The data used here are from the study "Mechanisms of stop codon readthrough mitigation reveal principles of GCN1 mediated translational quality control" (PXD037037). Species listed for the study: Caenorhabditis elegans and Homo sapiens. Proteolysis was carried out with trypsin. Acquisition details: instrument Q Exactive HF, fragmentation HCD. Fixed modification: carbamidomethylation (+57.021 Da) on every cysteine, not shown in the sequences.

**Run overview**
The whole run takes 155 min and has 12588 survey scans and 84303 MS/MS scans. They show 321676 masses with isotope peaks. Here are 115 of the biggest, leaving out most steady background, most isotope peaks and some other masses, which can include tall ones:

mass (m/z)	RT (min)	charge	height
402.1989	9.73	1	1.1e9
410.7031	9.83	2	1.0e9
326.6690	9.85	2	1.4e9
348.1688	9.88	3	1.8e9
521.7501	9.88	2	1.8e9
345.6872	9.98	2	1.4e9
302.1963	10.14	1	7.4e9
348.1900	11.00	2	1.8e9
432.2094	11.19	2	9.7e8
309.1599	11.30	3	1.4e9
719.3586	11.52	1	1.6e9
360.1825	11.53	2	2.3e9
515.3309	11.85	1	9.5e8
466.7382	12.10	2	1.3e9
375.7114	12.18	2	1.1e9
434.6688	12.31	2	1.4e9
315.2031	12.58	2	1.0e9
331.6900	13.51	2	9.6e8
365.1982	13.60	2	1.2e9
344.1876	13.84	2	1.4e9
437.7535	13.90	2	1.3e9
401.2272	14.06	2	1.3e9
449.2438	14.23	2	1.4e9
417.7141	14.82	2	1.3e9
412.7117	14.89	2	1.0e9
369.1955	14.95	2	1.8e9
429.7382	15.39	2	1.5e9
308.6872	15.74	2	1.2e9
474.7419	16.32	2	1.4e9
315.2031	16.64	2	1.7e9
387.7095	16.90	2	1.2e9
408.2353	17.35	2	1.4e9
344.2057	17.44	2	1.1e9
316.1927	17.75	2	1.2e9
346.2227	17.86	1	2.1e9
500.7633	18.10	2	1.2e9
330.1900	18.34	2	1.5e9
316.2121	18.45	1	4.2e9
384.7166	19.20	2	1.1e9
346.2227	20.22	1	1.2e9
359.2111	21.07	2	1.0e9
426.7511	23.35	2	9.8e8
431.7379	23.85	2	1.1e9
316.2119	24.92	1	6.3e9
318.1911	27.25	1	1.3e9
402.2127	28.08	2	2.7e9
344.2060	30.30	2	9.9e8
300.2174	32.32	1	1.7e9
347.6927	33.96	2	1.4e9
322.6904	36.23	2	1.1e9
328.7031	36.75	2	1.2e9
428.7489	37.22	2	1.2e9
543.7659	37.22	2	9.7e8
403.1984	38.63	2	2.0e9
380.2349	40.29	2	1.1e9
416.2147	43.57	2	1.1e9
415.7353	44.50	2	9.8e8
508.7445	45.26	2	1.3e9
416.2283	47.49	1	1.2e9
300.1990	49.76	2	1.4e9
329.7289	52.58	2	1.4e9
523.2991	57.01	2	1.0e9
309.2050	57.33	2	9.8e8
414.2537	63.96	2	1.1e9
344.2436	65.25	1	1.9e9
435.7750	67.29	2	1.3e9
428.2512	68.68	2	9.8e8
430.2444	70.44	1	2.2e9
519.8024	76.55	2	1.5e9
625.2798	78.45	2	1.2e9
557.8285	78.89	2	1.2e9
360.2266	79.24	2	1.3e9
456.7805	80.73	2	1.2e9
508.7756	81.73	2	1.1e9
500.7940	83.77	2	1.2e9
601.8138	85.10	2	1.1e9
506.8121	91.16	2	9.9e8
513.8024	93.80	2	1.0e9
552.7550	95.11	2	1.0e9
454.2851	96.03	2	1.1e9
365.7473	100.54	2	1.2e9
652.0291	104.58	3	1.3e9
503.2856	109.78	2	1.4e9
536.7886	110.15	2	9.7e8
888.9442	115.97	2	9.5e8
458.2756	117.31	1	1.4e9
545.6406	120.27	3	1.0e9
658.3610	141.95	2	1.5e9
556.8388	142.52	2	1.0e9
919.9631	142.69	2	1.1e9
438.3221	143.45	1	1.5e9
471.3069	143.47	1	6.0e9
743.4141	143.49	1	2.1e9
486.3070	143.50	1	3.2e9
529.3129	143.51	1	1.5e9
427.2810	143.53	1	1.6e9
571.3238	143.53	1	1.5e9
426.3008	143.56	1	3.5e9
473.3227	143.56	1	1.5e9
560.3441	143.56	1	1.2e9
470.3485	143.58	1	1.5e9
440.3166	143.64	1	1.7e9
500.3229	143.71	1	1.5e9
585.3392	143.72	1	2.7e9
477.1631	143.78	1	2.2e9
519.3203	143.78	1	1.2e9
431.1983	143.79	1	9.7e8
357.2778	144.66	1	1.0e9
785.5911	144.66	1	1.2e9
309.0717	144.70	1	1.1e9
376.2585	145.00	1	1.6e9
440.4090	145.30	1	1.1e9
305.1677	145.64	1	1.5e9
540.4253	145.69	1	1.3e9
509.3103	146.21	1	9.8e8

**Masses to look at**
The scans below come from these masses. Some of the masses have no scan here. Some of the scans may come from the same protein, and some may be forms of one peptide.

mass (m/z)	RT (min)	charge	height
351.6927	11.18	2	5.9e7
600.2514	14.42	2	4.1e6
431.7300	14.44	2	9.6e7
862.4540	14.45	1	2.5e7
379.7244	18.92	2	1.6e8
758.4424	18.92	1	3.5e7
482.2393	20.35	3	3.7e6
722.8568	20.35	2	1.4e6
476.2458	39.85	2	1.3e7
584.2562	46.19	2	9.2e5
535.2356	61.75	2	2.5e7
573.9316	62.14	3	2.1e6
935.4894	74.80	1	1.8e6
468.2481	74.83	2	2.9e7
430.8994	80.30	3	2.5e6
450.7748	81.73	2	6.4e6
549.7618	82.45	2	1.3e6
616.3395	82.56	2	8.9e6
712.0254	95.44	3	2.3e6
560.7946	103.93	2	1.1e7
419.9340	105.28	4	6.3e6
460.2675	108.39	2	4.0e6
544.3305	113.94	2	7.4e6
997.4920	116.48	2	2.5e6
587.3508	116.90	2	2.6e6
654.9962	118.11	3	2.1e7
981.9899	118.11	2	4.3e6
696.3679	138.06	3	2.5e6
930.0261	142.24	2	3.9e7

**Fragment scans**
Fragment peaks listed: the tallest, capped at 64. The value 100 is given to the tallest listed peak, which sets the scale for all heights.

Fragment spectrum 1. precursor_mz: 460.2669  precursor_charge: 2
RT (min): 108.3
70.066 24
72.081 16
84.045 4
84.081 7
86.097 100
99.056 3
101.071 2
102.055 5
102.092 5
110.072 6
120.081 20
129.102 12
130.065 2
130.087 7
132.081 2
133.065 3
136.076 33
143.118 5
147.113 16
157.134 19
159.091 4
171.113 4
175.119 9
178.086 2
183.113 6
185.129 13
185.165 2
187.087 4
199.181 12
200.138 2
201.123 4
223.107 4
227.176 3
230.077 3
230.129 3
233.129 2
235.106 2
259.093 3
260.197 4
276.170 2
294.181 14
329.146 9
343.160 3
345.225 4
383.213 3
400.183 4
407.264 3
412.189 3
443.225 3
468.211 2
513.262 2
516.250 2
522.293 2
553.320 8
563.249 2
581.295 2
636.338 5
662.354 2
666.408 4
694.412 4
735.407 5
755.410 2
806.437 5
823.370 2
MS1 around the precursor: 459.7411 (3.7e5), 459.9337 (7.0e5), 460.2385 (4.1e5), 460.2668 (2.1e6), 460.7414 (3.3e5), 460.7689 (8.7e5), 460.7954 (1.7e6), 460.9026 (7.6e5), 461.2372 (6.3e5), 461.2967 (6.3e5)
Possible peptides:
1) LAVNDIFK 0.99
From: a variant or close relative of Multidrug resistance protein pgp-3 (pgp-3, P34713)
Ions assigned:
86.097 Imm-L/I
120.081 Imm-F
157.134 a2
72.081 Imm-V
147.113 y1
294.181 y2
185.129 b2
129.102 y1-H2O
329.146 VND internal
130.087 y1-NH3
84.081 Imm-K-NH3
735.407 y6
636.338 y5
806.437 y7
143.118 AV-CO internal
400.183 AVND internal
171.113 AV internal
343.160 NDI internal
407.264 y3
230.077 ND internal
755.410 b7-H2O
276.170 y2-H2O
522.293 y4
513.262 b5

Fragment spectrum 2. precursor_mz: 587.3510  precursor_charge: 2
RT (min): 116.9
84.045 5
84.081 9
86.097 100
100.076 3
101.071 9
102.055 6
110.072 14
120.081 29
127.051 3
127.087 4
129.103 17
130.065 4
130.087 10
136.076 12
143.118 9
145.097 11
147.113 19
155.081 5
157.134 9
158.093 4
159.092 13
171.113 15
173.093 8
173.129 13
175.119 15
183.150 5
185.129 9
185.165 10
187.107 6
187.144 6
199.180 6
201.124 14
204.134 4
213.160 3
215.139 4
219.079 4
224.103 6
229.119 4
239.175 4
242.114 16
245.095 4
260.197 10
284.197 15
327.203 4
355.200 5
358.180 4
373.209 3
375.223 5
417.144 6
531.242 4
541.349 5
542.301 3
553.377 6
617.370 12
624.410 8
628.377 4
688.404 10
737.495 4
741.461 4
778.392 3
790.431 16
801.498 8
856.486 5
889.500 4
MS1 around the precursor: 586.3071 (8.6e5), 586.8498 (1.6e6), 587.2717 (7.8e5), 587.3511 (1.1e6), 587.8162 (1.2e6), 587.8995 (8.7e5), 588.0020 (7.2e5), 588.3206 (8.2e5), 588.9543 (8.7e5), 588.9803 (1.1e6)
Possible peptides:
1) ATSLIAPM[Oxidation]LLK 0.99
From: Glutathione-independent glyoxalase DJR-1.1 (djr-1.1, P90994)
Ions assigned:
86.097 Imm-L/I
147.113 y1
129.103 y1-H2O
242.114 b3-H2O
617.370 y5
145.097 a2
130.087 y1-NH3
260.197 y2
688.404 y6
84.081 Imm-K-NH3
624.410 y6-CH4SO
173.093 b2
801.498 y7
355.200 b4-H2O
155.081 b2-H2O
358.180 PM[Oxidation]L internal
737.495 y7-CH4SO
373.209 b4

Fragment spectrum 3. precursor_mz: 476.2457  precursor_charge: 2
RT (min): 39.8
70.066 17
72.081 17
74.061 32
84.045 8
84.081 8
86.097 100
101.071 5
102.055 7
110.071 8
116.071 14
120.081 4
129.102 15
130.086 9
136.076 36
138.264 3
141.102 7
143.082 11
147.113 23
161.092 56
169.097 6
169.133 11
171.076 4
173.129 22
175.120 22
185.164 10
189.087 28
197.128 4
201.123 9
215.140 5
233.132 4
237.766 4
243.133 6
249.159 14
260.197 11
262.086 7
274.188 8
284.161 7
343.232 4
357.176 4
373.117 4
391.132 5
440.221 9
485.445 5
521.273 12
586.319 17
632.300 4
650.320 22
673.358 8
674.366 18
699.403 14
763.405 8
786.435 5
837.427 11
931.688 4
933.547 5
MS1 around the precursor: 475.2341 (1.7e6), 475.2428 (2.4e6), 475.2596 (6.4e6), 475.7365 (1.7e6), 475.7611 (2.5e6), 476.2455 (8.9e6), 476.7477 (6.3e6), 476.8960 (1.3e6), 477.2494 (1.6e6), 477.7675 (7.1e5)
Possible peptides:
1) TSLENM[Oxidation]IK 0.99
From: Annexin (nex-2, Q27512)
Ions assigned:
86.097 Imm-L/I
161.092 a2
74.061 a1
189.087 b2
147.113 y1
650.320 y5
173.129 SL-CO internal
586.319 y5-CH4SO
129.102 y1-H2O
699.403 y6-CH4SO
521.273 y4
260.197 y2
201.123 SL internal
130.086 y1-NH3
84.045 Imm-E-H2O
84.081 Imm-K-NH3
763.405 y6
102.055 Imm-E
284.161 b3-H2O
262.086 NM[Oxidation] internal
243.133 LE internal
215.140 LE-CO internal
786.435 y7-CH4SO
171.076 b2-H2O
632.300 y5-H2O
357.176 LEN internal
343.232 y3-CH4SO

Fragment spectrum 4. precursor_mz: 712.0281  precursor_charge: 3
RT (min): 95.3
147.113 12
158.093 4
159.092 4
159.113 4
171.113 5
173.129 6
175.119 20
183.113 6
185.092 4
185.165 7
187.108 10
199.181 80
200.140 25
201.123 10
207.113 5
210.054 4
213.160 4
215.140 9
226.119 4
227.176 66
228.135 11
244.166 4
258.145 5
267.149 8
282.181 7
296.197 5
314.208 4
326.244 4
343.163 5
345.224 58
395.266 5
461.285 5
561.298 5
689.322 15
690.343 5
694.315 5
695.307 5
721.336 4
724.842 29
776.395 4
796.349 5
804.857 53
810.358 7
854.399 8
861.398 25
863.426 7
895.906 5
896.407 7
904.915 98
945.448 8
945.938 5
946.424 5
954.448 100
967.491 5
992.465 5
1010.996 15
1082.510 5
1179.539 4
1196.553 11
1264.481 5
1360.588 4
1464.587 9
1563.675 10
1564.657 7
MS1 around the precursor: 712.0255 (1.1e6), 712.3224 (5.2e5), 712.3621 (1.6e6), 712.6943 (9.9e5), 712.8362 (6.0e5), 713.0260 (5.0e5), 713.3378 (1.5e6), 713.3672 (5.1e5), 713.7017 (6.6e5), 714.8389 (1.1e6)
Possible peptides:
1) LLVSLCAGGRDESSQTDGLR 0.99
From: Annexin (nex-2, Q27512)
Ions assigned:
954.448 y18²⁺
904.915 y17²⁺
199.181 a2
227.176 b2
345.224 y3
804.857 y15²⁺
724.842 y14²⁺
861.398 y16²⁺
175.119 y1
1010.996 y19²⁺
689.322 y13²⁺
201.123 SL internal
187.108 VS internal
945.448 y18-H2O²⁺
863.426 y8
185.165 LV-CO internal
896.407 y17-NH3²⁺
183.113 SL-H2O internal
173.129 SL-CO internal
796.349 y15-NH3²⁺
945.938 y18-NH3²⁺
171.113 GL internal
992.465 y9
895.906 y17-H2O²⁺
395.266 b4-H2O
561.298 y5
158.093 y1-NH3
213.160 LV internal
159.113 VS-CO internal
326.244 b3
776.395 y7

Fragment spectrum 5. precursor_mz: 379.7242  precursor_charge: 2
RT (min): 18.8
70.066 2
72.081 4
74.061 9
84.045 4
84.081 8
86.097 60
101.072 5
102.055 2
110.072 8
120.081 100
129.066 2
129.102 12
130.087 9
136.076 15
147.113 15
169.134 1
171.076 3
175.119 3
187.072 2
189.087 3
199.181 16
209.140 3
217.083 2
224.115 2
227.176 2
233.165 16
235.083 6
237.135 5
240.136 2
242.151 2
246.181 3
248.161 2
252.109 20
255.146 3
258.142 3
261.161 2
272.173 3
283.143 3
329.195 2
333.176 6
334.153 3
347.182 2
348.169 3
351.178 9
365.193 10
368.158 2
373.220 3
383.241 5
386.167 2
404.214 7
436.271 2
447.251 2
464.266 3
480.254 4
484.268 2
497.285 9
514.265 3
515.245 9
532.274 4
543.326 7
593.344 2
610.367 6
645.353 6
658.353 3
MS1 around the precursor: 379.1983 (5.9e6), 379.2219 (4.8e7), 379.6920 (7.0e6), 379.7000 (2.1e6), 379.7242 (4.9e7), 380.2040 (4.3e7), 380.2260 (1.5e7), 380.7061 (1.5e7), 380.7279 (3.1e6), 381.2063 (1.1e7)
Possible peptides:
1) LLQAGEK 0.99
From: Annexin (nex-2, Q27512)
Ions assigned:
86.097 Imm-L/I
199.181 a2
147.113 y1
129.102 y1-H2O
130.087 y1-NH3
515.245 y5-NH3
84.081 Imm-K-NH3
404.214 y4
333.176 y3
645.353 y6
101.072 Imm-Q
532.274 y5
84.045 Imm-E-H2O
258.142 y2-H2O
514.265 y5-H2O
102.055 Imm-E
227.176 b2
386.167 QAGE internal

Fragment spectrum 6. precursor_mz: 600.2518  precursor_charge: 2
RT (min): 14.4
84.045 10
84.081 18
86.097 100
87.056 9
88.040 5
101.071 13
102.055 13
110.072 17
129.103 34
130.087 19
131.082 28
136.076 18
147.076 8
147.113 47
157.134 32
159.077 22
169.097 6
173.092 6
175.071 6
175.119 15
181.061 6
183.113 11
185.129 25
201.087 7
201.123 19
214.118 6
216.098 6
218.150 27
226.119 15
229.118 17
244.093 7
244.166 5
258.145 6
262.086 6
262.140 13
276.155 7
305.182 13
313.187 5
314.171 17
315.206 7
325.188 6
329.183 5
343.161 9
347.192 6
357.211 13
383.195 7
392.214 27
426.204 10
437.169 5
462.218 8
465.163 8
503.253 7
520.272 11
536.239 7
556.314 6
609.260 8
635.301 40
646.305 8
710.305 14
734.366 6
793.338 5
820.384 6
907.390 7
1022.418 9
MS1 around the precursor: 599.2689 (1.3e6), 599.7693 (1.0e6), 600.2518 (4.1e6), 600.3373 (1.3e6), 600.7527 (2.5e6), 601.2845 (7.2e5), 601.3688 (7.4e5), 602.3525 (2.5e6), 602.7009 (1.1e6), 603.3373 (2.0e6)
Possible peptides:
1) LDNM[Oxidation]TM[Oxidation]DEAK 0.99
From: ACB domain-containing protein (maa-1, Q9XTZ5)
Ions assigned:
86.097 Imm-L/I
147.113 y1
129.103 y1-H2O
218.150 y2
201.123 a2
130.087 y1-NH3
84.081 Imm-K-NH3
229.118 b2
710.305 y6
102.055 Imm-E
84.045 Imm-E-H2O
343.161 b3
87.056 Imm-N
462.218 y4
646.305 y6-CH4SO
609.260 y5
347.192 y3
88.040 Imm-D
329.183 y3-H2O
793.338 y7-CH4SO

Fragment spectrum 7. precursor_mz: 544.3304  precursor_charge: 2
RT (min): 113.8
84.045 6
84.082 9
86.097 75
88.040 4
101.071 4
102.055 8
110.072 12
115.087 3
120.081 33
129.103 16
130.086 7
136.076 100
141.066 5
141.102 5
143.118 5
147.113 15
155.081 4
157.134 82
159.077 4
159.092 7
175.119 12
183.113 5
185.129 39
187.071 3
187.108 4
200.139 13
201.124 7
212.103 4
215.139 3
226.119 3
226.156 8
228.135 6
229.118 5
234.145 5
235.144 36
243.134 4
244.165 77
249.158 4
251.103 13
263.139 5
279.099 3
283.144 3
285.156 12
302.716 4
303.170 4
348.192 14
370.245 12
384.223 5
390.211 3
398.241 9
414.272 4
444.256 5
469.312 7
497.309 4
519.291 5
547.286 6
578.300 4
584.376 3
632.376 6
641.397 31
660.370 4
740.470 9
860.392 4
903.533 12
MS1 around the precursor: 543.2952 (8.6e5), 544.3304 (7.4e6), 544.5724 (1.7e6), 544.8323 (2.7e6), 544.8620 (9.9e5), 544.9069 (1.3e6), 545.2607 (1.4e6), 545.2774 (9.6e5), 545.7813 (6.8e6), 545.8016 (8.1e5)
Possible peptides:
1) AIYVGGLGIPK 0.99
From: UDP-glucuronosyltransferase (ugt-49, Q17399)
Ions assigned:
136.076 Imm-Y
157.134 a2
244.165 y2
86.097 Imm-L/I
185.129 b2
235.144 YV-CO internal
641.397 y7
129.103 y1-H2O
147.113 y1
348.192 b3
285.156 GGLG internal
903.533 y9
84.082 Imm-K-NH3
740.470 y8
226.156 y2-H2O
130.086 y1-NH3
228.135 GGL internal
263.139 YV internal
414.272 y4
584.376 y6

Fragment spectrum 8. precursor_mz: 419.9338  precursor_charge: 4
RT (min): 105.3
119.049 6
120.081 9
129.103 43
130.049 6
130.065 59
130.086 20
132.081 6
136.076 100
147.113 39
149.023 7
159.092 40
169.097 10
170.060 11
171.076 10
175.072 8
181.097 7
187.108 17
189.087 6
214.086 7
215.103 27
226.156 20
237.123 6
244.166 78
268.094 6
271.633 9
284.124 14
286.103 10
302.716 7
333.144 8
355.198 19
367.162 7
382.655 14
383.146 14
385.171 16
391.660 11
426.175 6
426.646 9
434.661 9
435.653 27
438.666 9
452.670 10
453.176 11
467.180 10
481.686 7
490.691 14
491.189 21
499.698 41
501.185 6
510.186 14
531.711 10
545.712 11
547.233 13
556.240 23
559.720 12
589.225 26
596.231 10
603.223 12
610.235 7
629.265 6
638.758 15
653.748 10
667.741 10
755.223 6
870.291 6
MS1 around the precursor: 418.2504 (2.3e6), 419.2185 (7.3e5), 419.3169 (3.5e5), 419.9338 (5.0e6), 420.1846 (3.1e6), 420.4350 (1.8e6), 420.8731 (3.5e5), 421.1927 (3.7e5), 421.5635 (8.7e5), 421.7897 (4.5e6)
Possible peptides: unidentified

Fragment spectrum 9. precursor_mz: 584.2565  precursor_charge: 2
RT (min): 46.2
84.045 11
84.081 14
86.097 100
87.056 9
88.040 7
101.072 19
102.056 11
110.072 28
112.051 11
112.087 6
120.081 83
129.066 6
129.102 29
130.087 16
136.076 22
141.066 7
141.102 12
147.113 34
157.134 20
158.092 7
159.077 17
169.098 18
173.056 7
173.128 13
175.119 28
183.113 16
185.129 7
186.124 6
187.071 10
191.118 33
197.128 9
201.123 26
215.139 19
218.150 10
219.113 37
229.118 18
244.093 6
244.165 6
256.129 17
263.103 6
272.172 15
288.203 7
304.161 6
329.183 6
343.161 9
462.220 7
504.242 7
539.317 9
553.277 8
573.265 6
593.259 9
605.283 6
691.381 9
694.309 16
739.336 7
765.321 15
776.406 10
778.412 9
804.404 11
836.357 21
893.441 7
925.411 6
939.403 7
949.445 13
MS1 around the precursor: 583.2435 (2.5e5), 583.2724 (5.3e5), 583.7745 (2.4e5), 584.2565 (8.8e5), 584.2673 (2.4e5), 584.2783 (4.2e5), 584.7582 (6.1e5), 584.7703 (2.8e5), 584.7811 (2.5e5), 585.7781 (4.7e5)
Relative to scan 6, this peptide measures about 31.99 Da lighter. Shared peaks include scan 6's b2, b3, y1, y2 and y4.
Possible peptides:
1) LDNMTMDEAK 0.99
From: ACB domain-containing protein (maa-1, Q9XTZ5)
Ions assigned:
86.097 Imm-L/I
147.113 y1
129.102 y1-H2O
201.123 a2
229.118 b2
694.309 y6
130.087 y1-NH3
84.081 Imm-K-NH3
102.056 Imm-E
84.045 Imm-E-H2O
218.150 y2
87.056 Imm-N
593.259 y5
343.161 b3
88.040 Imm-D
462.220 y4
329.183 y3-H2O

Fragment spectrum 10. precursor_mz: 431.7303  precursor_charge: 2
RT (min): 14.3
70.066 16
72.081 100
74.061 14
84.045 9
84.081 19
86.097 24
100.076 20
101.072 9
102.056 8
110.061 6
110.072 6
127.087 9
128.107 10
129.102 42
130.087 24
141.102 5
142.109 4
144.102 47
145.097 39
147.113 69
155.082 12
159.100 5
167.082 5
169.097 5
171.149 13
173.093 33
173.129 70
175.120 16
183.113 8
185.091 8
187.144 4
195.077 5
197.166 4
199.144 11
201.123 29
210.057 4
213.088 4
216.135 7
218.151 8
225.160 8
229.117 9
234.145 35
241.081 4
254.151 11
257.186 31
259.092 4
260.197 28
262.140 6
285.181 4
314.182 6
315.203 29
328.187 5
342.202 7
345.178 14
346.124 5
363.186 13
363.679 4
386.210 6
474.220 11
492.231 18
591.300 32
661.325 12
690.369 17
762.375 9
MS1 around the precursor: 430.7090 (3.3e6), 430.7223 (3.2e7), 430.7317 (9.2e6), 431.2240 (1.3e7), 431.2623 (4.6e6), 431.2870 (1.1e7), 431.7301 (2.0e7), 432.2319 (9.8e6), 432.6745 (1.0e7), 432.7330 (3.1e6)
Possible peptides:
1) ATVVEESK 0.99
From: ANK_REP_REGION domain-containing protein (CELE_R31.2, Q22015)
Ions assigned:
72.081 Imm-V
173.129 TV-CO internal
147.113 y1
129.102 y1-H2O
145.097 a2
234.145 y2
173.093 b2
591.300 y5
201.123 TV internal
130.087 y1-NH3
84.081 Imm-K-NH3
492.231 y4
690.369 y6
74.061 Imm-T
345.178 y3-H2O
171.149 VV-CO internal
363.186 y3
155.082 b2-H2O
254.151 b3-H2O
199.144 VV internal
474.220 y4-H2O
84.045 Imm-E-H2O
229.117 VE internal
102.056 Imm-E
183.113 TV-H2O internal
216.135 y2-H2O
328.187 VVE internal
346.124 EES internal
241.081 EE-H2O internal
259.092 EE internal

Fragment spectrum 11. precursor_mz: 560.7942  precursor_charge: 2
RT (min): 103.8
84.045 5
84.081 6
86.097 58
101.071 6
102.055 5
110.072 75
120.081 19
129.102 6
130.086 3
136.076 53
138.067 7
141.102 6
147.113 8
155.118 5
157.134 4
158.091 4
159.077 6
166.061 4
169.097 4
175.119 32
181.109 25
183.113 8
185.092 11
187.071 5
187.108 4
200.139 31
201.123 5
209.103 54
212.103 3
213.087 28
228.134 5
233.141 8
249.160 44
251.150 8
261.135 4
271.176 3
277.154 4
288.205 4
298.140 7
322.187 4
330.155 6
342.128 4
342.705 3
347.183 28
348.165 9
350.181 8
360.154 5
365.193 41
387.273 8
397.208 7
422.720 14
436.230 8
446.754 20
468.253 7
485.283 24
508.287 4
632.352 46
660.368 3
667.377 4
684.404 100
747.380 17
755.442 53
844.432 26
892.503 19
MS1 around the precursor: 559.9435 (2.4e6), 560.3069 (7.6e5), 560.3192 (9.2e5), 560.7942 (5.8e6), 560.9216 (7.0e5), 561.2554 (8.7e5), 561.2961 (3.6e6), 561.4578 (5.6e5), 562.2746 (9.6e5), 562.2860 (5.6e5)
Possible peptides:
1) YIPDFPNVR 0.99
From: UDP-glucuronosyltransferase (ugt-49, Q17399)
Ions assigned:
86.097 Imm-L/I
136.076 Imm-Y
632.352 y5
249.160 a2
175.119 y1
844.432 y7
485.283 y4
120.081 Imm-F
747.380 y6
422.720 y7²⁺
468.253 y4-NH3
360.154 PDF internal
277.154 b2
158.091 y1-NH3

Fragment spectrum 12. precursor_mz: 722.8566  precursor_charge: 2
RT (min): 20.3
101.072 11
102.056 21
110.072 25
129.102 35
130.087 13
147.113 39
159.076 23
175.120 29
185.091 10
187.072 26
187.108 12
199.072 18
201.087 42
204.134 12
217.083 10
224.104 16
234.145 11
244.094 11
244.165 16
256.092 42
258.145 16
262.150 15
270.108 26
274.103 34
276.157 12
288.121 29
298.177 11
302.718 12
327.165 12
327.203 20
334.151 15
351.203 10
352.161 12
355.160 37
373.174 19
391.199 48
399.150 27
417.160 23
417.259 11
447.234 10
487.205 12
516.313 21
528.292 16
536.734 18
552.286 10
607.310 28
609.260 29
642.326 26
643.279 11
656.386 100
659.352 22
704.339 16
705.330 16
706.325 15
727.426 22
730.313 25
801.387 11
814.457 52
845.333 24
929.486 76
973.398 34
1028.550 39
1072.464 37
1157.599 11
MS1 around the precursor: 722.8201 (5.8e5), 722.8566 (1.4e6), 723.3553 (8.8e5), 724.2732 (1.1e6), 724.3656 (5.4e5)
Possible peptides:
1) ESAEVDSAPAAGGRK 0.99
From: Proteoglycan 4 (CELE_ZC449.5, Q23330)
Ions assigned:
656.386 y7
929.486 y10
814.457 y9
256.092 DSA-H2O internal
147.113 y1
1028.550 y11
129.102 y1-H2O
274.103 DSA internal
288.121 b3
399.150 b4-H2O
270.108 b3-H2O
417.160 b4
727.426 y8
102.056 a1
373.174 VDSA internal
199.072 b2-H2O
130.087 y1-NH3
327.165 SAPA internal
1157.599 y12
417.259 y4
217.083 b2

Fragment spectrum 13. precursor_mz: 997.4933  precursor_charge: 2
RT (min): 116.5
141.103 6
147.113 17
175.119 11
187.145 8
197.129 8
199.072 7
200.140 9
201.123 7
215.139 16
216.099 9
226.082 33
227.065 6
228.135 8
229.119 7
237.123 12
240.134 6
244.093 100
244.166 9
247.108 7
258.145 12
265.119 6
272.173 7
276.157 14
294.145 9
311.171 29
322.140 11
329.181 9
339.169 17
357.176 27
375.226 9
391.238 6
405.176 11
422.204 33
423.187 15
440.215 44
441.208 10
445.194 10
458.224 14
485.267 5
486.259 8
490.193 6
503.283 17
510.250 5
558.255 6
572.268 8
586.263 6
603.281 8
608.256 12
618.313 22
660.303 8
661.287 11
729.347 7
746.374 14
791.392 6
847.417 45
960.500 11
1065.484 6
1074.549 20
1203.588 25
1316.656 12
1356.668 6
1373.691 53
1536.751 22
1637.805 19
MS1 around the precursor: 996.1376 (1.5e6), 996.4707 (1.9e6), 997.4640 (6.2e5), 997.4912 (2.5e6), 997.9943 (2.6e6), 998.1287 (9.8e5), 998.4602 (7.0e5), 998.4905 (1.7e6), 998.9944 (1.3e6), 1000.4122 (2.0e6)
Possible peptides:
1) ENITYGLENITQDQVEK 0.99
From: Multidrug resistance protein pgp-3 (pgp-3, P34713)
Ions assigned:
244.093 b2
1373.691 y12
847.417 y7
440.215 b4-H2O
226.082 b2-H2O
357.176 b3
1203.588 y10
1536.751 y13
618.313 y5
1074.549 y9
1637.805 y14
503.283 y4
339.169 b3-H2O
147.113 y1
215.139 IT internal
276.157 y2
746.374 y6
458.224 b4
237.123 TY-CO internal
1316.656 y11
258.145 y2-H2O
960.500 y8
322.140 TYG internal
661.287 b6-NH3
200.140 NI-CO internal
329.181 a3
375.226 y3
216.099 a2
603.281 b5-H2O
197.129 IT-H2O internal
660.303 b6-H2O
228.135 NI internal
486.259 y4-NH3
187.145 IT-CO internal
729.347 y6-NH3
247.108 TY-H2O internal
229.119 VE internal
201.123 VE-CO internal
265.119 TY internal
227.065 b2-NH3
1356.668 y12-NH3
791.392 b7
485.267 y4-H2O

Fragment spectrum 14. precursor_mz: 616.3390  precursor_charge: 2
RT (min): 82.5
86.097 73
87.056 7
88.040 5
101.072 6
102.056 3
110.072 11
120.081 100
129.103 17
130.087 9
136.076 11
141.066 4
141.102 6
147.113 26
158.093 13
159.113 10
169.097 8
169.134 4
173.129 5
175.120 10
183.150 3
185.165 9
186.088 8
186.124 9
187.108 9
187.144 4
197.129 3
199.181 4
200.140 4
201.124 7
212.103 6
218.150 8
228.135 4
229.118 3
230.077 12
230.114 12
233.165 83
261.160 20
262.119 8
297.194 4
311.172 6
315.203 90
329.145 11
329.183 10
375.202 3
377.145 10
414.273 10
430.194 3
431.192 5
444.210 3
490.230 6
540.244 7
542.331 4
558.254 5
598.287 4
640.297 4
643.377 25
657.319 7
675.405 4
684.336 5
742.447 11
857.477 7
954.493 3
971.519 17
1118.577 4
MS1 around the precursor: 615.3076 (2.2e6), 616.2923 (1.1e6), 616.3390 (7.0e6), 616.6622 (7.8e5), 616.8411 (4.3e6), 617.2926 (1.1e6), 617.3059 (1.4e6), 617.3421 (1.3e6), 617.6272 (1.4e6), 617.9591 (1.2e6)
Possible peptides:
1) LFNDVTQVPAK 0.99
From: Profilin-1 (pfn-1, Q9XW16)
Ions assigned:
120.081 Imm-F
315.203 y3
233.165 a2
86.097 Imm-L/I
147.113 y1
643.377 y6
261.160 b2
129.103 y1-H2O
971.519 y9
230.077 ND internal
230.114 TQ internal
742.447 y7
329.145 NDV internal
377.145 FND internal
414.273 y4
329.183 VTQ internal
130.087 y1-NH3
218.150 y2
262.119 FN internal
169.097 PA internal
857.477 y8
87.056 Imm-N
201.124 y2-NH3
490.230 b4
141.102 PA-CO internal
311.172 VTQ-H2O internal
212.103 TQ-H2O internal
101.072 Imm-Q
88.040 Imm-D
297.194 y3-H2O
542.331 y5
228.135 QV internal
200.140 y2-H2O
1118.577 y10
169.134 VP-CO internal
430.194 NDVT internal
954.493 y9-NH3
197.129 VP internal
444.210 DVTQ internal
375.202 b3

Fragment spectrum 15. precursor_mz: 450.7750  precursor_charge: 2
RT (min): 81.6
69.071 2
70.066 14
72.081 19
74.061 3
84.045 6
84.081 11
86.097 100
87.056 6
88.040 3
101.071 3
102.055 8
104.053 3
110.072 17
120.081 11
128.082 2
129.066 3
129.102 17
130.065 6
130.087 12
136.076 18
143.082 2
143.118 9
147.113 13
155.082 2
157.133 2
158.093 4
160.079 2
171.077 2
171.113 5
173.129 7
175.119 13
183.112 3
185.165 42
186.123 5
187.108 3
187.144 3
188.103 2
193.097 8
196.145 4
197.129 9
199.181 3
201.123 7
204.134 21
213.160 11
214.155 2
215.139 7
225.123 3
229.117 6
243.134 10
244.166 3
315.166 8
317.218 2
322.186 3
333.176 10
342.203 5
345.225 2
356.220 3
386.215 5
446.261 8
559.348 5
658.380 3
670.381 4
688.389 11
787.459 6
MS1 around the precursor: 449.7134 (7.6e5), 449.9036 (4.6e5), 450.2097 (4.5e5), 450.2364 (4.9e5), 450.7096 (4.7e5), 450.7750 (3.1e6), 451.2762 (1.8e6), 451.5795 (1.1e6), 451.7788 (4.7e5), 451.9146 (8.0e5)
Possible peptides:
1) IVELLEGK 0.99
From: Glutathione-independent glyoxalase DJR-1.1 (djr-1.1, P90994)
Ions assigned:
86.097 Imm-L/I
185.165 a2
204.134 y2
72.081 Imm-V
129.102 y1-H2O
147.113 y1
130.087 y1-NH3
688.389 y6
84.081 Imm-K-NH3
213.160 b2
333.176 y3
243.134 EL internal
315.166 y3-H2O
446.261 y4
102.055 Imm-E
201.123 VE-CO internal
215.139 EL-CO internal
84.045 Imm-E-H2O
229.117 VE internal
787.459 y7
342.203 b3
559.348 y5
186.123 y2-H2O
670.381 y6-H2O
356.220 ELL internal
187.108 y2-NH3
225.123 EL-H2O internal

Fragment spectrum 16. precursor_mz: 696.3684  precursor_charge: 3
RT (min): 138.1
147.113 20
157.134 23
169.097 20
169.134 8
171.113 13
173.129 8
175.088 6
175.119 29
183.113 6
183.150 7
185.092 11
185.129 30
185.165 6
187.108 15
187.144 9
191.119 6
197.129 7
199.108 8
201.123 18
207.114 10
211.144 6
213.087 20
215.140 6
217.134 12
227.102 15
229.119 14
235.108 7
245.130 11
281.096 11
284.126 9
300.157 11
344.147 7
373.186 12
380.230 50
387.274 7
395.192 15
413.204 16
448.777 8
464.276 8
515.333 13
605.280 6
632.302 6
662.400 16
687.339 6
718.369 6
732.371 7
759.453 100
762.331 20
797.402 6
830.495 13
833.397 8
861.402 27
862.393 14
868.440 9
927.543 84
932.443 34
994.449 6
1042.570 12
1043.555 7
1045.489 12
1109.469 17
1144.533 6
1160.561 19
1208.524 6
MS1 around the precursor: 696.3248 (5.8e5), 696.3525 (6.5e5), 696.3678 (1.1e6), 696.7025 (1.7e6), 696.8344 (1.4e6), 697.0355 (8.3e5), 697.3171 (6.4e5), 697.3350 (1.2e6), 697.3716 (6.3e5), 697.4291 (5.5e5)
Possible peptides:
1) KLDM[Oxidation]EEVAIDPAPFQLVR 0.99
From: CBS domain-containing protein (clh-1, A0A8D9MJW7)
Ions assigned:
759.453 y6
927.543 y8
380.230 y6²⁺
932.443 b8
185.129 AI internal
175.119 y1
861.402 b7
157.134 AI-CO internal
169.097 PA internal
213.087 DP internal
762.331 b6
1160.561 b10
201.123 LD-CO internal
662.400 y5
229.119 LD internal
171.113 VA internal
830.495 y7
515.333 y4
373.186 PFQ internal
217.134 PF-CO internal
1042.570 y9
185.092 DP-CO internal
300.157 EVA internal
245.130 PF internal
868.440 b8-CH4SO
284.126 DPA internal
464.276 y8²⁺
387.274 y3
797.402 b7-CH4SO

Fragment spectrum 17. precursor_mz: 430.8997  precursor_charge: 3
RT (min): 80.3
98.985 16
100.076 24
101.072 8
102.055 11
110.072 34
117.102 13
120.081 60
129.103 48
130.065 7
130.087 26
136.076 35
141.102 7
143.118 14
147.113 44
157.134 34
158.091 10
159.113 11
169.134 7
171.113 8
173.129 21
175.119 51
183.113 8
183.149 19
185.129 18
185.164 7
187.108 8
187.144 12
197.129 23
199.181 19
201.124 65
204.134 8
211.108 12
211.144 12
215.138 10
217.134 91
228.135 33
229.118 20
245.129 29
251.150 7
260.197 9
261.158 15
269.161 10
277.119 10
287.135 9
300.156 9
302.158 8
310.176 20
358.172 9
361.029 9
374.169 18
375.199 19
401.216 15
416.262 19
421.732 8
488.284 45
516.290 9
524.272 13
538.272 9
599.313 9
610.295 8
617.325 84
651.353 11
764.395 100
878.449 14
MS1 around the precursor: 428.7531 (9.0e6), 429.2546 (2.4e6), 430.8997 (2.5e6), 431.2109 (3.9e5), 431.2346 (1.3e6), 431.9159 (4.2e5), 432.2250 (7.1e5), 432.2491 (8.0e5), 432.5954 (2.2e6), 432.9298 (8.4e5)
Possible peptides:
1) AVLATMESLNGGK 0.75
2) another sequence or form 0.25
Ions assigned:
129.103 y1-H2O
488.284 y5
147.113 y1
130.087 y1-NH3
375.199 y4
261.158 y3
143.118 a2
102.055 Imm-E
358.172 y4-NH3
171.113 b2
187.108 y2-NH3
204.134 y2

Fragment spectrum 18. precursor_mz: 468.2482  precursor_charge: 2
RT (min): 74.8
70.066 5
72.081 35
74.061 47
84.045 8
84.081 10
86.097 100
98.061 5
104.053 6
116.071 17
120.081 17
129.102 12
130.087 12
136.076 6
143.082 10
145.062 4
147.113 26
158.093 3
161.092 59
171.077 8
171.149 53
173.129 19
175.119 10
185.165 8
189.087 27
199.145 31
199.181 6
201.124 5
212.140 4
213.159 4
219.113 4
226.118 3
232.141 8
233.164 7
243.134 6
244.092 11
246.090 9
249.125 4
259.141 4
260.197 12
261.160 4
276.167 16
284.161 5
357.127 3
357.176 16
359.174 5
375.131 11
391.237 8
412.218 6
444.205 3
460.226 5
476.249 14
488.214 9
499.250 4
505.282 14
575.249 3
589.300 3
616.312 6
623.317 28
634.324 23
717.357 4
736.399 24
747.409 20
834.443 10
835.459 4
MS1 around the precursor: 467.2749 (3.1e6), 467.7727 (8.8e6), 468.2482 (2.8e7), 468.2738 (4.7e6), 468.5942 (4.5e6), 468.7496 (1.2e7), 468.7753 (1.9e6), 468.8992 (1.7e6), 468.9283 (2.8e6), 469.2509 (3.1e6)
Relative to scan 3, the neutral mass is about 16.00 Da lighter. The peaks in common include scan 3's b2, y1 and y2. Shifted by that mass: scan 3's y4 to 505.282, y5 to 634.324, y6 to 747.409.
Possible peptides:
1) TSLENMIK 0.99
From: Annexin (nex-2, Q27512)
Ions assigned:
86.097 Imm-L/I
161.092 a2
74.061 a1
189.087 b2
147.113 y1
634.324 y5
747.409 y6
173.129 SL-CO internal
357.176 LEN internal
505.282 y4
260.197 y2
130.087 y1-NH3
129.102 y1-H2O
375.131 ENM internal
244.092 EN internal
834.443 y7
84.081 Imm-K-NH3
246.090 NM internal
84.045 Imm-E-H2O
391.237 y3
171.077 b2-H2O
243.134 LE internal
104.053 Imm-M
616.312 y5-H2O
201.124 SL internal
284.161 b3-H2O
359.174 NMI internal

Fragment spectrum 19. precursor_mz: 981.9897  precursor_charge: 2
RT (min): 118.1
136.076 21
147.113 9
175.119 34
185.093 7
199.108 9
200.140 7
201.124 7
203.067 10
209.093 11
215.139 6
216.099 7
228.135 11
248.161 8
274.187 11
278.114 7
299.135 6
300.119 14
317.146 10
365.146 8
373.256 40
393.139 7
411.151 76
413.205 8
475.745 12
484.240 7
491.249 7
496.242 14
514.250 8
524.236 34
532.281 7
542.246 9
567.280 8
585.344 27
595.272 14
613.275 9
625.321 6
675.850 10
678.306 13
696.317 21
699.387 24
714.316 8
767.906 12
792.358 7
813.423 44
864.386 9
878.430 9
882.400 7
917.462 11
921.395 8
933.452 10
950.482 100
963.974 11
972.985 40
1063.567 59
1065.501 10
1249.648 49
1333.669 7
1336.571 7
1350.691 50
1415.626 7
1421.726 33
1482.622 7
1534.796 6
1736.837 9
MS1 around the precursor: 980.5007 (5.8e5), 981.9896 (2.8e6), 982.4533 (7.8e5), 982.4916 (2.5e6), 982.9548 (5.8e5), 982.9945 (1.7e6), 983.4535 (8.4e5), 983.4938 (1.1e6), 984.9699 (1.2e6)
Possible peptides:
1) EPSDLATWIHNNPDVVR 0.99
From: ANK_REP_REGION domain-containing protein (CELE_R31.2, Q22015)
Ions assigned:
950.482 y8
411.151 b4-H2O
1063.567 y9
1350.691 y11
1249.648 y10
813.423 y7
373.256 y3
972.985 parent-H2O²⁺
175.119 y1
524.236 b5-H2O
1421.726 y12
585.344 y5
699.387 y6
696.317 b7-H2O
300.119 PSD internal
595.272 b6-H2O
475.745 y8²⁺
767.906 y13²⁺
274.187 y2
209.093 b2-H2O
917.462 y16²⁺
933.452 y8-NH3
203.067 SD internal
675.850 y11²⁺
613.275 b6
199.108 a2
542.246 b5
413.205 PSDL internal
514.250 a5
882.400 b8-H2O
185.093 PS internal
484.240 PSDLA internal
1333.669 y11-NH3
532.281 y9²⁺
1534.796 y13
625.321 y10²⁺

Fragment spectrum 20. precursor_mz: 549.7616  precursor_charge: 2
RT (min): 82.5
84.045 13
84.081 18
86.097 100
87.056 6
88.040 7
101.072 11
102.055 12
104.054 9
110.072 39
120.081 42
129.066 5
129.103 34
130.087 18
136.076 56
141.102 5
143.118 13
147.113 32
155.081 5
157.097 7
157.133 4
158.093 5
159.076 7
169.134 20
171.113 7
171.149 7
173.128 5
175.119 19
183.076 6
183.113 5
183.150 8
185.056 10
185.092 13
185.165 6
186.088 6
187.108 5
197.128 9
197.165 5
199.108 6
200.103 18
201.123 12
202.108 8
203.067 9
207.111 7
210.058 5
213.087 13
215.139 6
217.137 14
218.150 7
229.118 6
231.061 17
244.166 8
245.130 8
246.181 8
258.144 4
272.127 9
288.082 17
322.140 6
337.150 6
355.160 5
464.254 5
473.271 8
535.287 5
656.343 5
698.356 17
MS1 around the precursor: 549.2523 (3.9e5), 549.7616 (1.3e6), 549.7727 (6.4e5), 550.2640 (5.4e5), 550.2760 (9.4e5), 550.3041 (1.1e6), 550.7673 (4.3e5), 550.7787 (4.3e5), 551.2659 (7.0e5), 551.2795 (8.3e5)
Possible peptides:
1) DDGIYASMVK 0.99
From: Multidrug resistance protein pgp-3 (pgp-3, P34713)
Ions assigned:
86.097 Imm-L/I
136.076 Imm-Y
129.103 y1-H2O
147.113 y1
130.087 y1-NH3
84.081 Imm-K-NH3
698.356 y6
288.082 b3
231.061 b2
203.067 a2
104.054 Imm-M
246.181 y2
88.040 a1
322.140 YAS internal
535.287 y5
464.254 y4

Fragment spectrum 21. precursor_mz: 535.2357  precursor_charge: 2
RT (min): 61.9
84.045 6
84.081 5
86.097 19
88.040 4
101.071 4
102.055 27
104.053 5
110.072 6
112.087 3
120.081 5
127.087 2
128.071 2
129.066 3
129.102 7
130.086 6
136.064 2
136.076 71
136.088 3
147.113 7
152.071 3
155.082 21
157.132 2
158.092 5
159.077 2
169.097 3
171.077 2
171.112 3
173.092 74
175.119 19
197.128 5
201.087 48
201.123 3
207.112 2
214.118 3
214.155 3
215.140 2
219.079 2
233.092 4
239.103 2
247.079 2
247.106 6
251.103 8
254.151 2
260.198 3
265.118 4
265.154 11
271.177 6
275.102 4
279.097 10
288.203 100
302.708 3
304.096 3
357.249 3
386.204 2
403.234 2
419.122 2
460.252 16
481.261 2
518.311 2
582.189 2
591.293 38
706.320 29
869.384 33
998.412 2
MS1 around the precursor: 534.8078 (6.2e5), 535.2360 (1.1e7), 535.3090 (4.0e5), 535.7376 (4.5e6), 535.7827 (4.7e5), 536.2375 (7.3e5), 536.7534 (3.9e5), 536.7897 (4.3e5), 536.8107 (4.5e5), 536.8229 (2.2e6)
Possible peptides:
1) AEYDMGDIR 0.99
From: Annexin (nex-2, Q27512)
Ions assigned:
288.203 y2
173.092 a2
136.076 Imm-Y
201.087 b2
591.293 y5
869.384 y7
706.320 y6
102.055 Imm-E
175.119 y1
86.097 Imm-L/I
460.252 y4
279.097 YD internal
251.103 YD-CO internal
84.045 Imm-E-H2O
271.177 y2-NH3
104.053 Imm-M
158.092 y1-NH3
88.040 Imm-D
304.096 DMG internal
112.087 Imm-R-NH3
403.234 y3
419.122 DMGD internal
386.204 y3-NH3

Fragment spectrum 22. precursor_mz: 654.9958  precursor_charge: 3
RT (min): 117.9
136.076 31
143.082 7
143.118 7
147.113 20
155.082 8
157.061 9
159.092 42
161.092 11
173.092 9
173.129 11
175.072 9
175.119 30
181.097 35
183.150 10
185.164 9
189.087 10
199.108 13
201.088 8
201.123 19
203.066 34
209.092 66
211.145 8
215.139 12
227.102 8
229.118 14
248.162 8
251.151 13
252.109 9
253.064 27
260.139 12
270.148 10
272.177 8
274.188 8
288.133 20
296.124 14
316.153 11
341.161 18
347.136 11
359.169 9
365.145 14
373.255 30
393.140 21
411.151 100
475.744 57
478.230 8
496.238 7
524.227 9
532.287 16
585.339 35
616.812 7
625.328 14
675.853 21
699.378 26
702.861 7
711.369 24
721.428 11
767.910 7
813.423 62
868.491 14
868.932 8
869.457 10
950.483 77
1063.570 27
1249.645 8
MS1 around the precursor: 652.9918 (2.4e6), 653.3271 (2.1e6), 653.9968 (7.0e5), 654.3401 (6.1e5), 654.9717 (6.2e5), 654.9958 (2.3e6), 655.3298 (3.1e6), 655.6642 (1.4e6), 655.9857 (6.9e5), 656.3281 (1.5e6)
Same neutral mass as scan 19, at another charge and at about the same time. The peaks in common include scan 19's y8, y8²⁺, y9, y9²⁺, y10, y10²⁺, y11²⁺ and y13²⁺.
Possible peptides:
1) EPSDLATWIHNNPDVVR 0.99
From: ANK_REP_REGION domain-containing protein (CELE_R31.2, Q22015)
Ions assigned:
411.151 b4-H2O
950.483 y8
209.092 b2-H2O
813.423 y7
475.744 y8²⁺
159.092 Imm-W
585.339 y5
203.066 SD internal
373.255 y3
175.119 y1
1063.570 y9
699.378 y6
711.369 y12²⁺
675.853 y11²⁺
288.133 TW internal
201.123 DL-CO internal
341.161 ATW-H2O internal
532.287 y9²⁺
229.118 DL internal
625.328 y10²⁺
296.124 b3-H2O
199.108 a2
251.151 IH internal
260.139 TW-CO internal
316.153 SDL internal
173.092 AT internal
252.109 HN internal
359.169 ATW internal
175.072 SD-CO internal
868.932 y15²⁺
1249.645 y10
227.102 b2
274.188 y2
155.082 AT-H2O internal
616.812 y10-NH3²⁺
702.861 y12-NH3²⁺
767.910 y13²⁺

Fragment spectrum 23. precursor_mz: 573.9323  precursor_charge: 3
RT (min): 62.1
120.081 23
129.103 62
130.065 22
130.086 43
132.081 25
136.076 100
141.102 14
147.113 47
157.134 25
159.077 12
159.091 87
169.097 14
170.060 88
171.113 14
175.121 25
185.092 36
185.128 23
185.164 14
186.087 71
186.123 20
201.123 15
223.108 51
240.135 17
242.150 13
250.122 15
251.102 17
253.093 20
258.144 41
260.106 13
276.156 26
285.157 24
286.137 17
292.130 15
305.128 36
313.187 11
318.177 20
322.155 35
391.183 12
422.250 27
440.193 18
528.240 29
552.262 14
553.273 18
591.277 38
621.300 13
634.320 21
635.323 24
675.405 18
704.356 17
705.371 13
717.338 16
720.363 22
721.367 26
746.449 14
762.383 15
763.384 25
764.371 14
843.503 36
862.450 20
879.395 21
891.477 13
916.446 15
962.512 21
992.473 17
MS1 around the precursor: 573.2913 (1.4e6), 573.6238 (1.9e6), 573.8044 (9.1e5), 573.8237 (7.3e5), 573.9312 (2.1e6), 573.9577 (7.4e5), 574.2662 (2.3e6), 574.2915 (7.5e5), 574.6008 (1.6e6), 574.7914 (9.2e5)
Possible peptides:
1) WYSYQIDHVHDEK 0.99
From: Uncharacterized protein F23B12.7 (F23B12.7, Q19753)
Ions assigned:
136.076 Imm-Y
159.091 Imm-W
129.103 y1-H2O
147.113 y1
130.086 y1-NH3
258.144 y2-H2O
322.155 a2
528.240 y4
276.156 y2
879.395 y7
440.193 y7²⁺
992.473 y8
764.371 y6
552.262 y9-NH3²⁺
391.183 y3

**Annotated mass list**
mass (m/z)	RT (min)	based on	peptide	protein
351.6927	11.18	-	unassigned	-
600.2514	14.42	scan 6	LDNM[Oxidation]TM[Oxidation]DEAK	maa-1
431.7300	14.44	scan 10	ATVVEESK	ANK_REP_REGION domain-containing protein (Q22015)
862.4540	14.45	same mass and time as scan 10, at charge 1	ATVVEESK	ANK_REP_REGION domain-containing protein (Q22015)
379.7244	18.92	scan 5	LLQAGEK	nex-2
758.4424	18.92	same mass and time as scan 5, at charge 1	LLQAGEK	nex-2
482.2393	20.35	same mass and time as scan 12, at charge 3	ESAEVDSAPAAGGRK	Proteoglycan 4 (Q23330)
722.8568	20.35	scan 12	ESAEVDSAPAAGGRK	Proteoglycan 4 (Q23330)
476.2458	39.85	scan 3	TSLENM[Oxidation]IK	nex-2
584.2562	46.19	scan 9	LDNMTMDEAK	maa-1
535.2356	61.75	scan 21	AEYDMGDIR	nex-2
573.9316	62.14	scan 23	WYSYQIDHVHDEK	F23B12.7
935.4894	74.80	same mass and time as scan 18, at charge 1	TSLENMIK	nex-2
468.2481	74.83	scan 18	TSLENMIK	nex-2
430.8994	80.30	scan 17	AVLATMESLNGGK (uncertain)	-
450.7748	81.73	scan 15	IVELLEGK	djr-1.1
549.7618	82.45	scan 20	DDGIYASMVK	pgp-3
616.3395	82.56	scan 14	LFNDVTQVPAK	pfn-1
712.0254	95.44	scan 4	LLVSLCAGGRDESSQTDGLR	nex-2
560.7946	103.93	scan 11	YIPDFPNVR	ugt-49
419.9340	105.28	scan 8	unassigned	-
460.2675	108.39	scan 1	LAVNDIFK	a variant or close relative of pgp-3
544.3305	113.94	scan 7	AIYVGGLGIPK	ugt-49
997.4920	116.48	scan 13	ENITYGLENITQDQVEK	pgp-3
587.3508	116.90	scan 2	ATSLIAPM[Oxidation]LLK	djr-1.1
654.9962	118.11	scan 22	EPSDLATWIHNNPDVVR	ANK_REP_REGION domain-containing protein (Q22015)
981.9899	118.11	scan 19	EPSDLATWIHNNPDVVR	ANK_REP_REGION domain-containing protein (Q22015)
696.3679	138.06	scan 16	KLDM[Oxidation]EEVAIDPAPFQLVR	clh-1
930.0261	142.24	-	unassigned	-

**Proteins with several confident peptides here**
- Scans 1, 13 and 20: 3 peptides of Multidrug resistance protein pgp-3 (pgp-3, P34713) or of its close relatives.
- Scans 2 and 15: 2 peptides of Glutathione-independent glyoxalase DJR-1.1 (djr-1.1, P90994). These scans cover residues 166-173 and 176-186 of its 187 residues.
- Scans 3, 4, 5, 18 and 21: 4 peptides of Annexin (nex-2, Q27512). These scans cover residues 328-347, 355-361, 453-461 and 470-477 of its 497 residues.
- Scans 7 and 11: 2 peptides of UDP-glucuronosyltransferase (ugt-49, Q17399). These scans cover residues 224-232 and 259-269 of its 525 residues.
- Scans 10, 19 and 22: 2 peptides of ANK_REP_REGION domain-containing protein (CELE_R31.2, Q22015). These scans cover residues 435-442 and 449-465 of its 489 residues.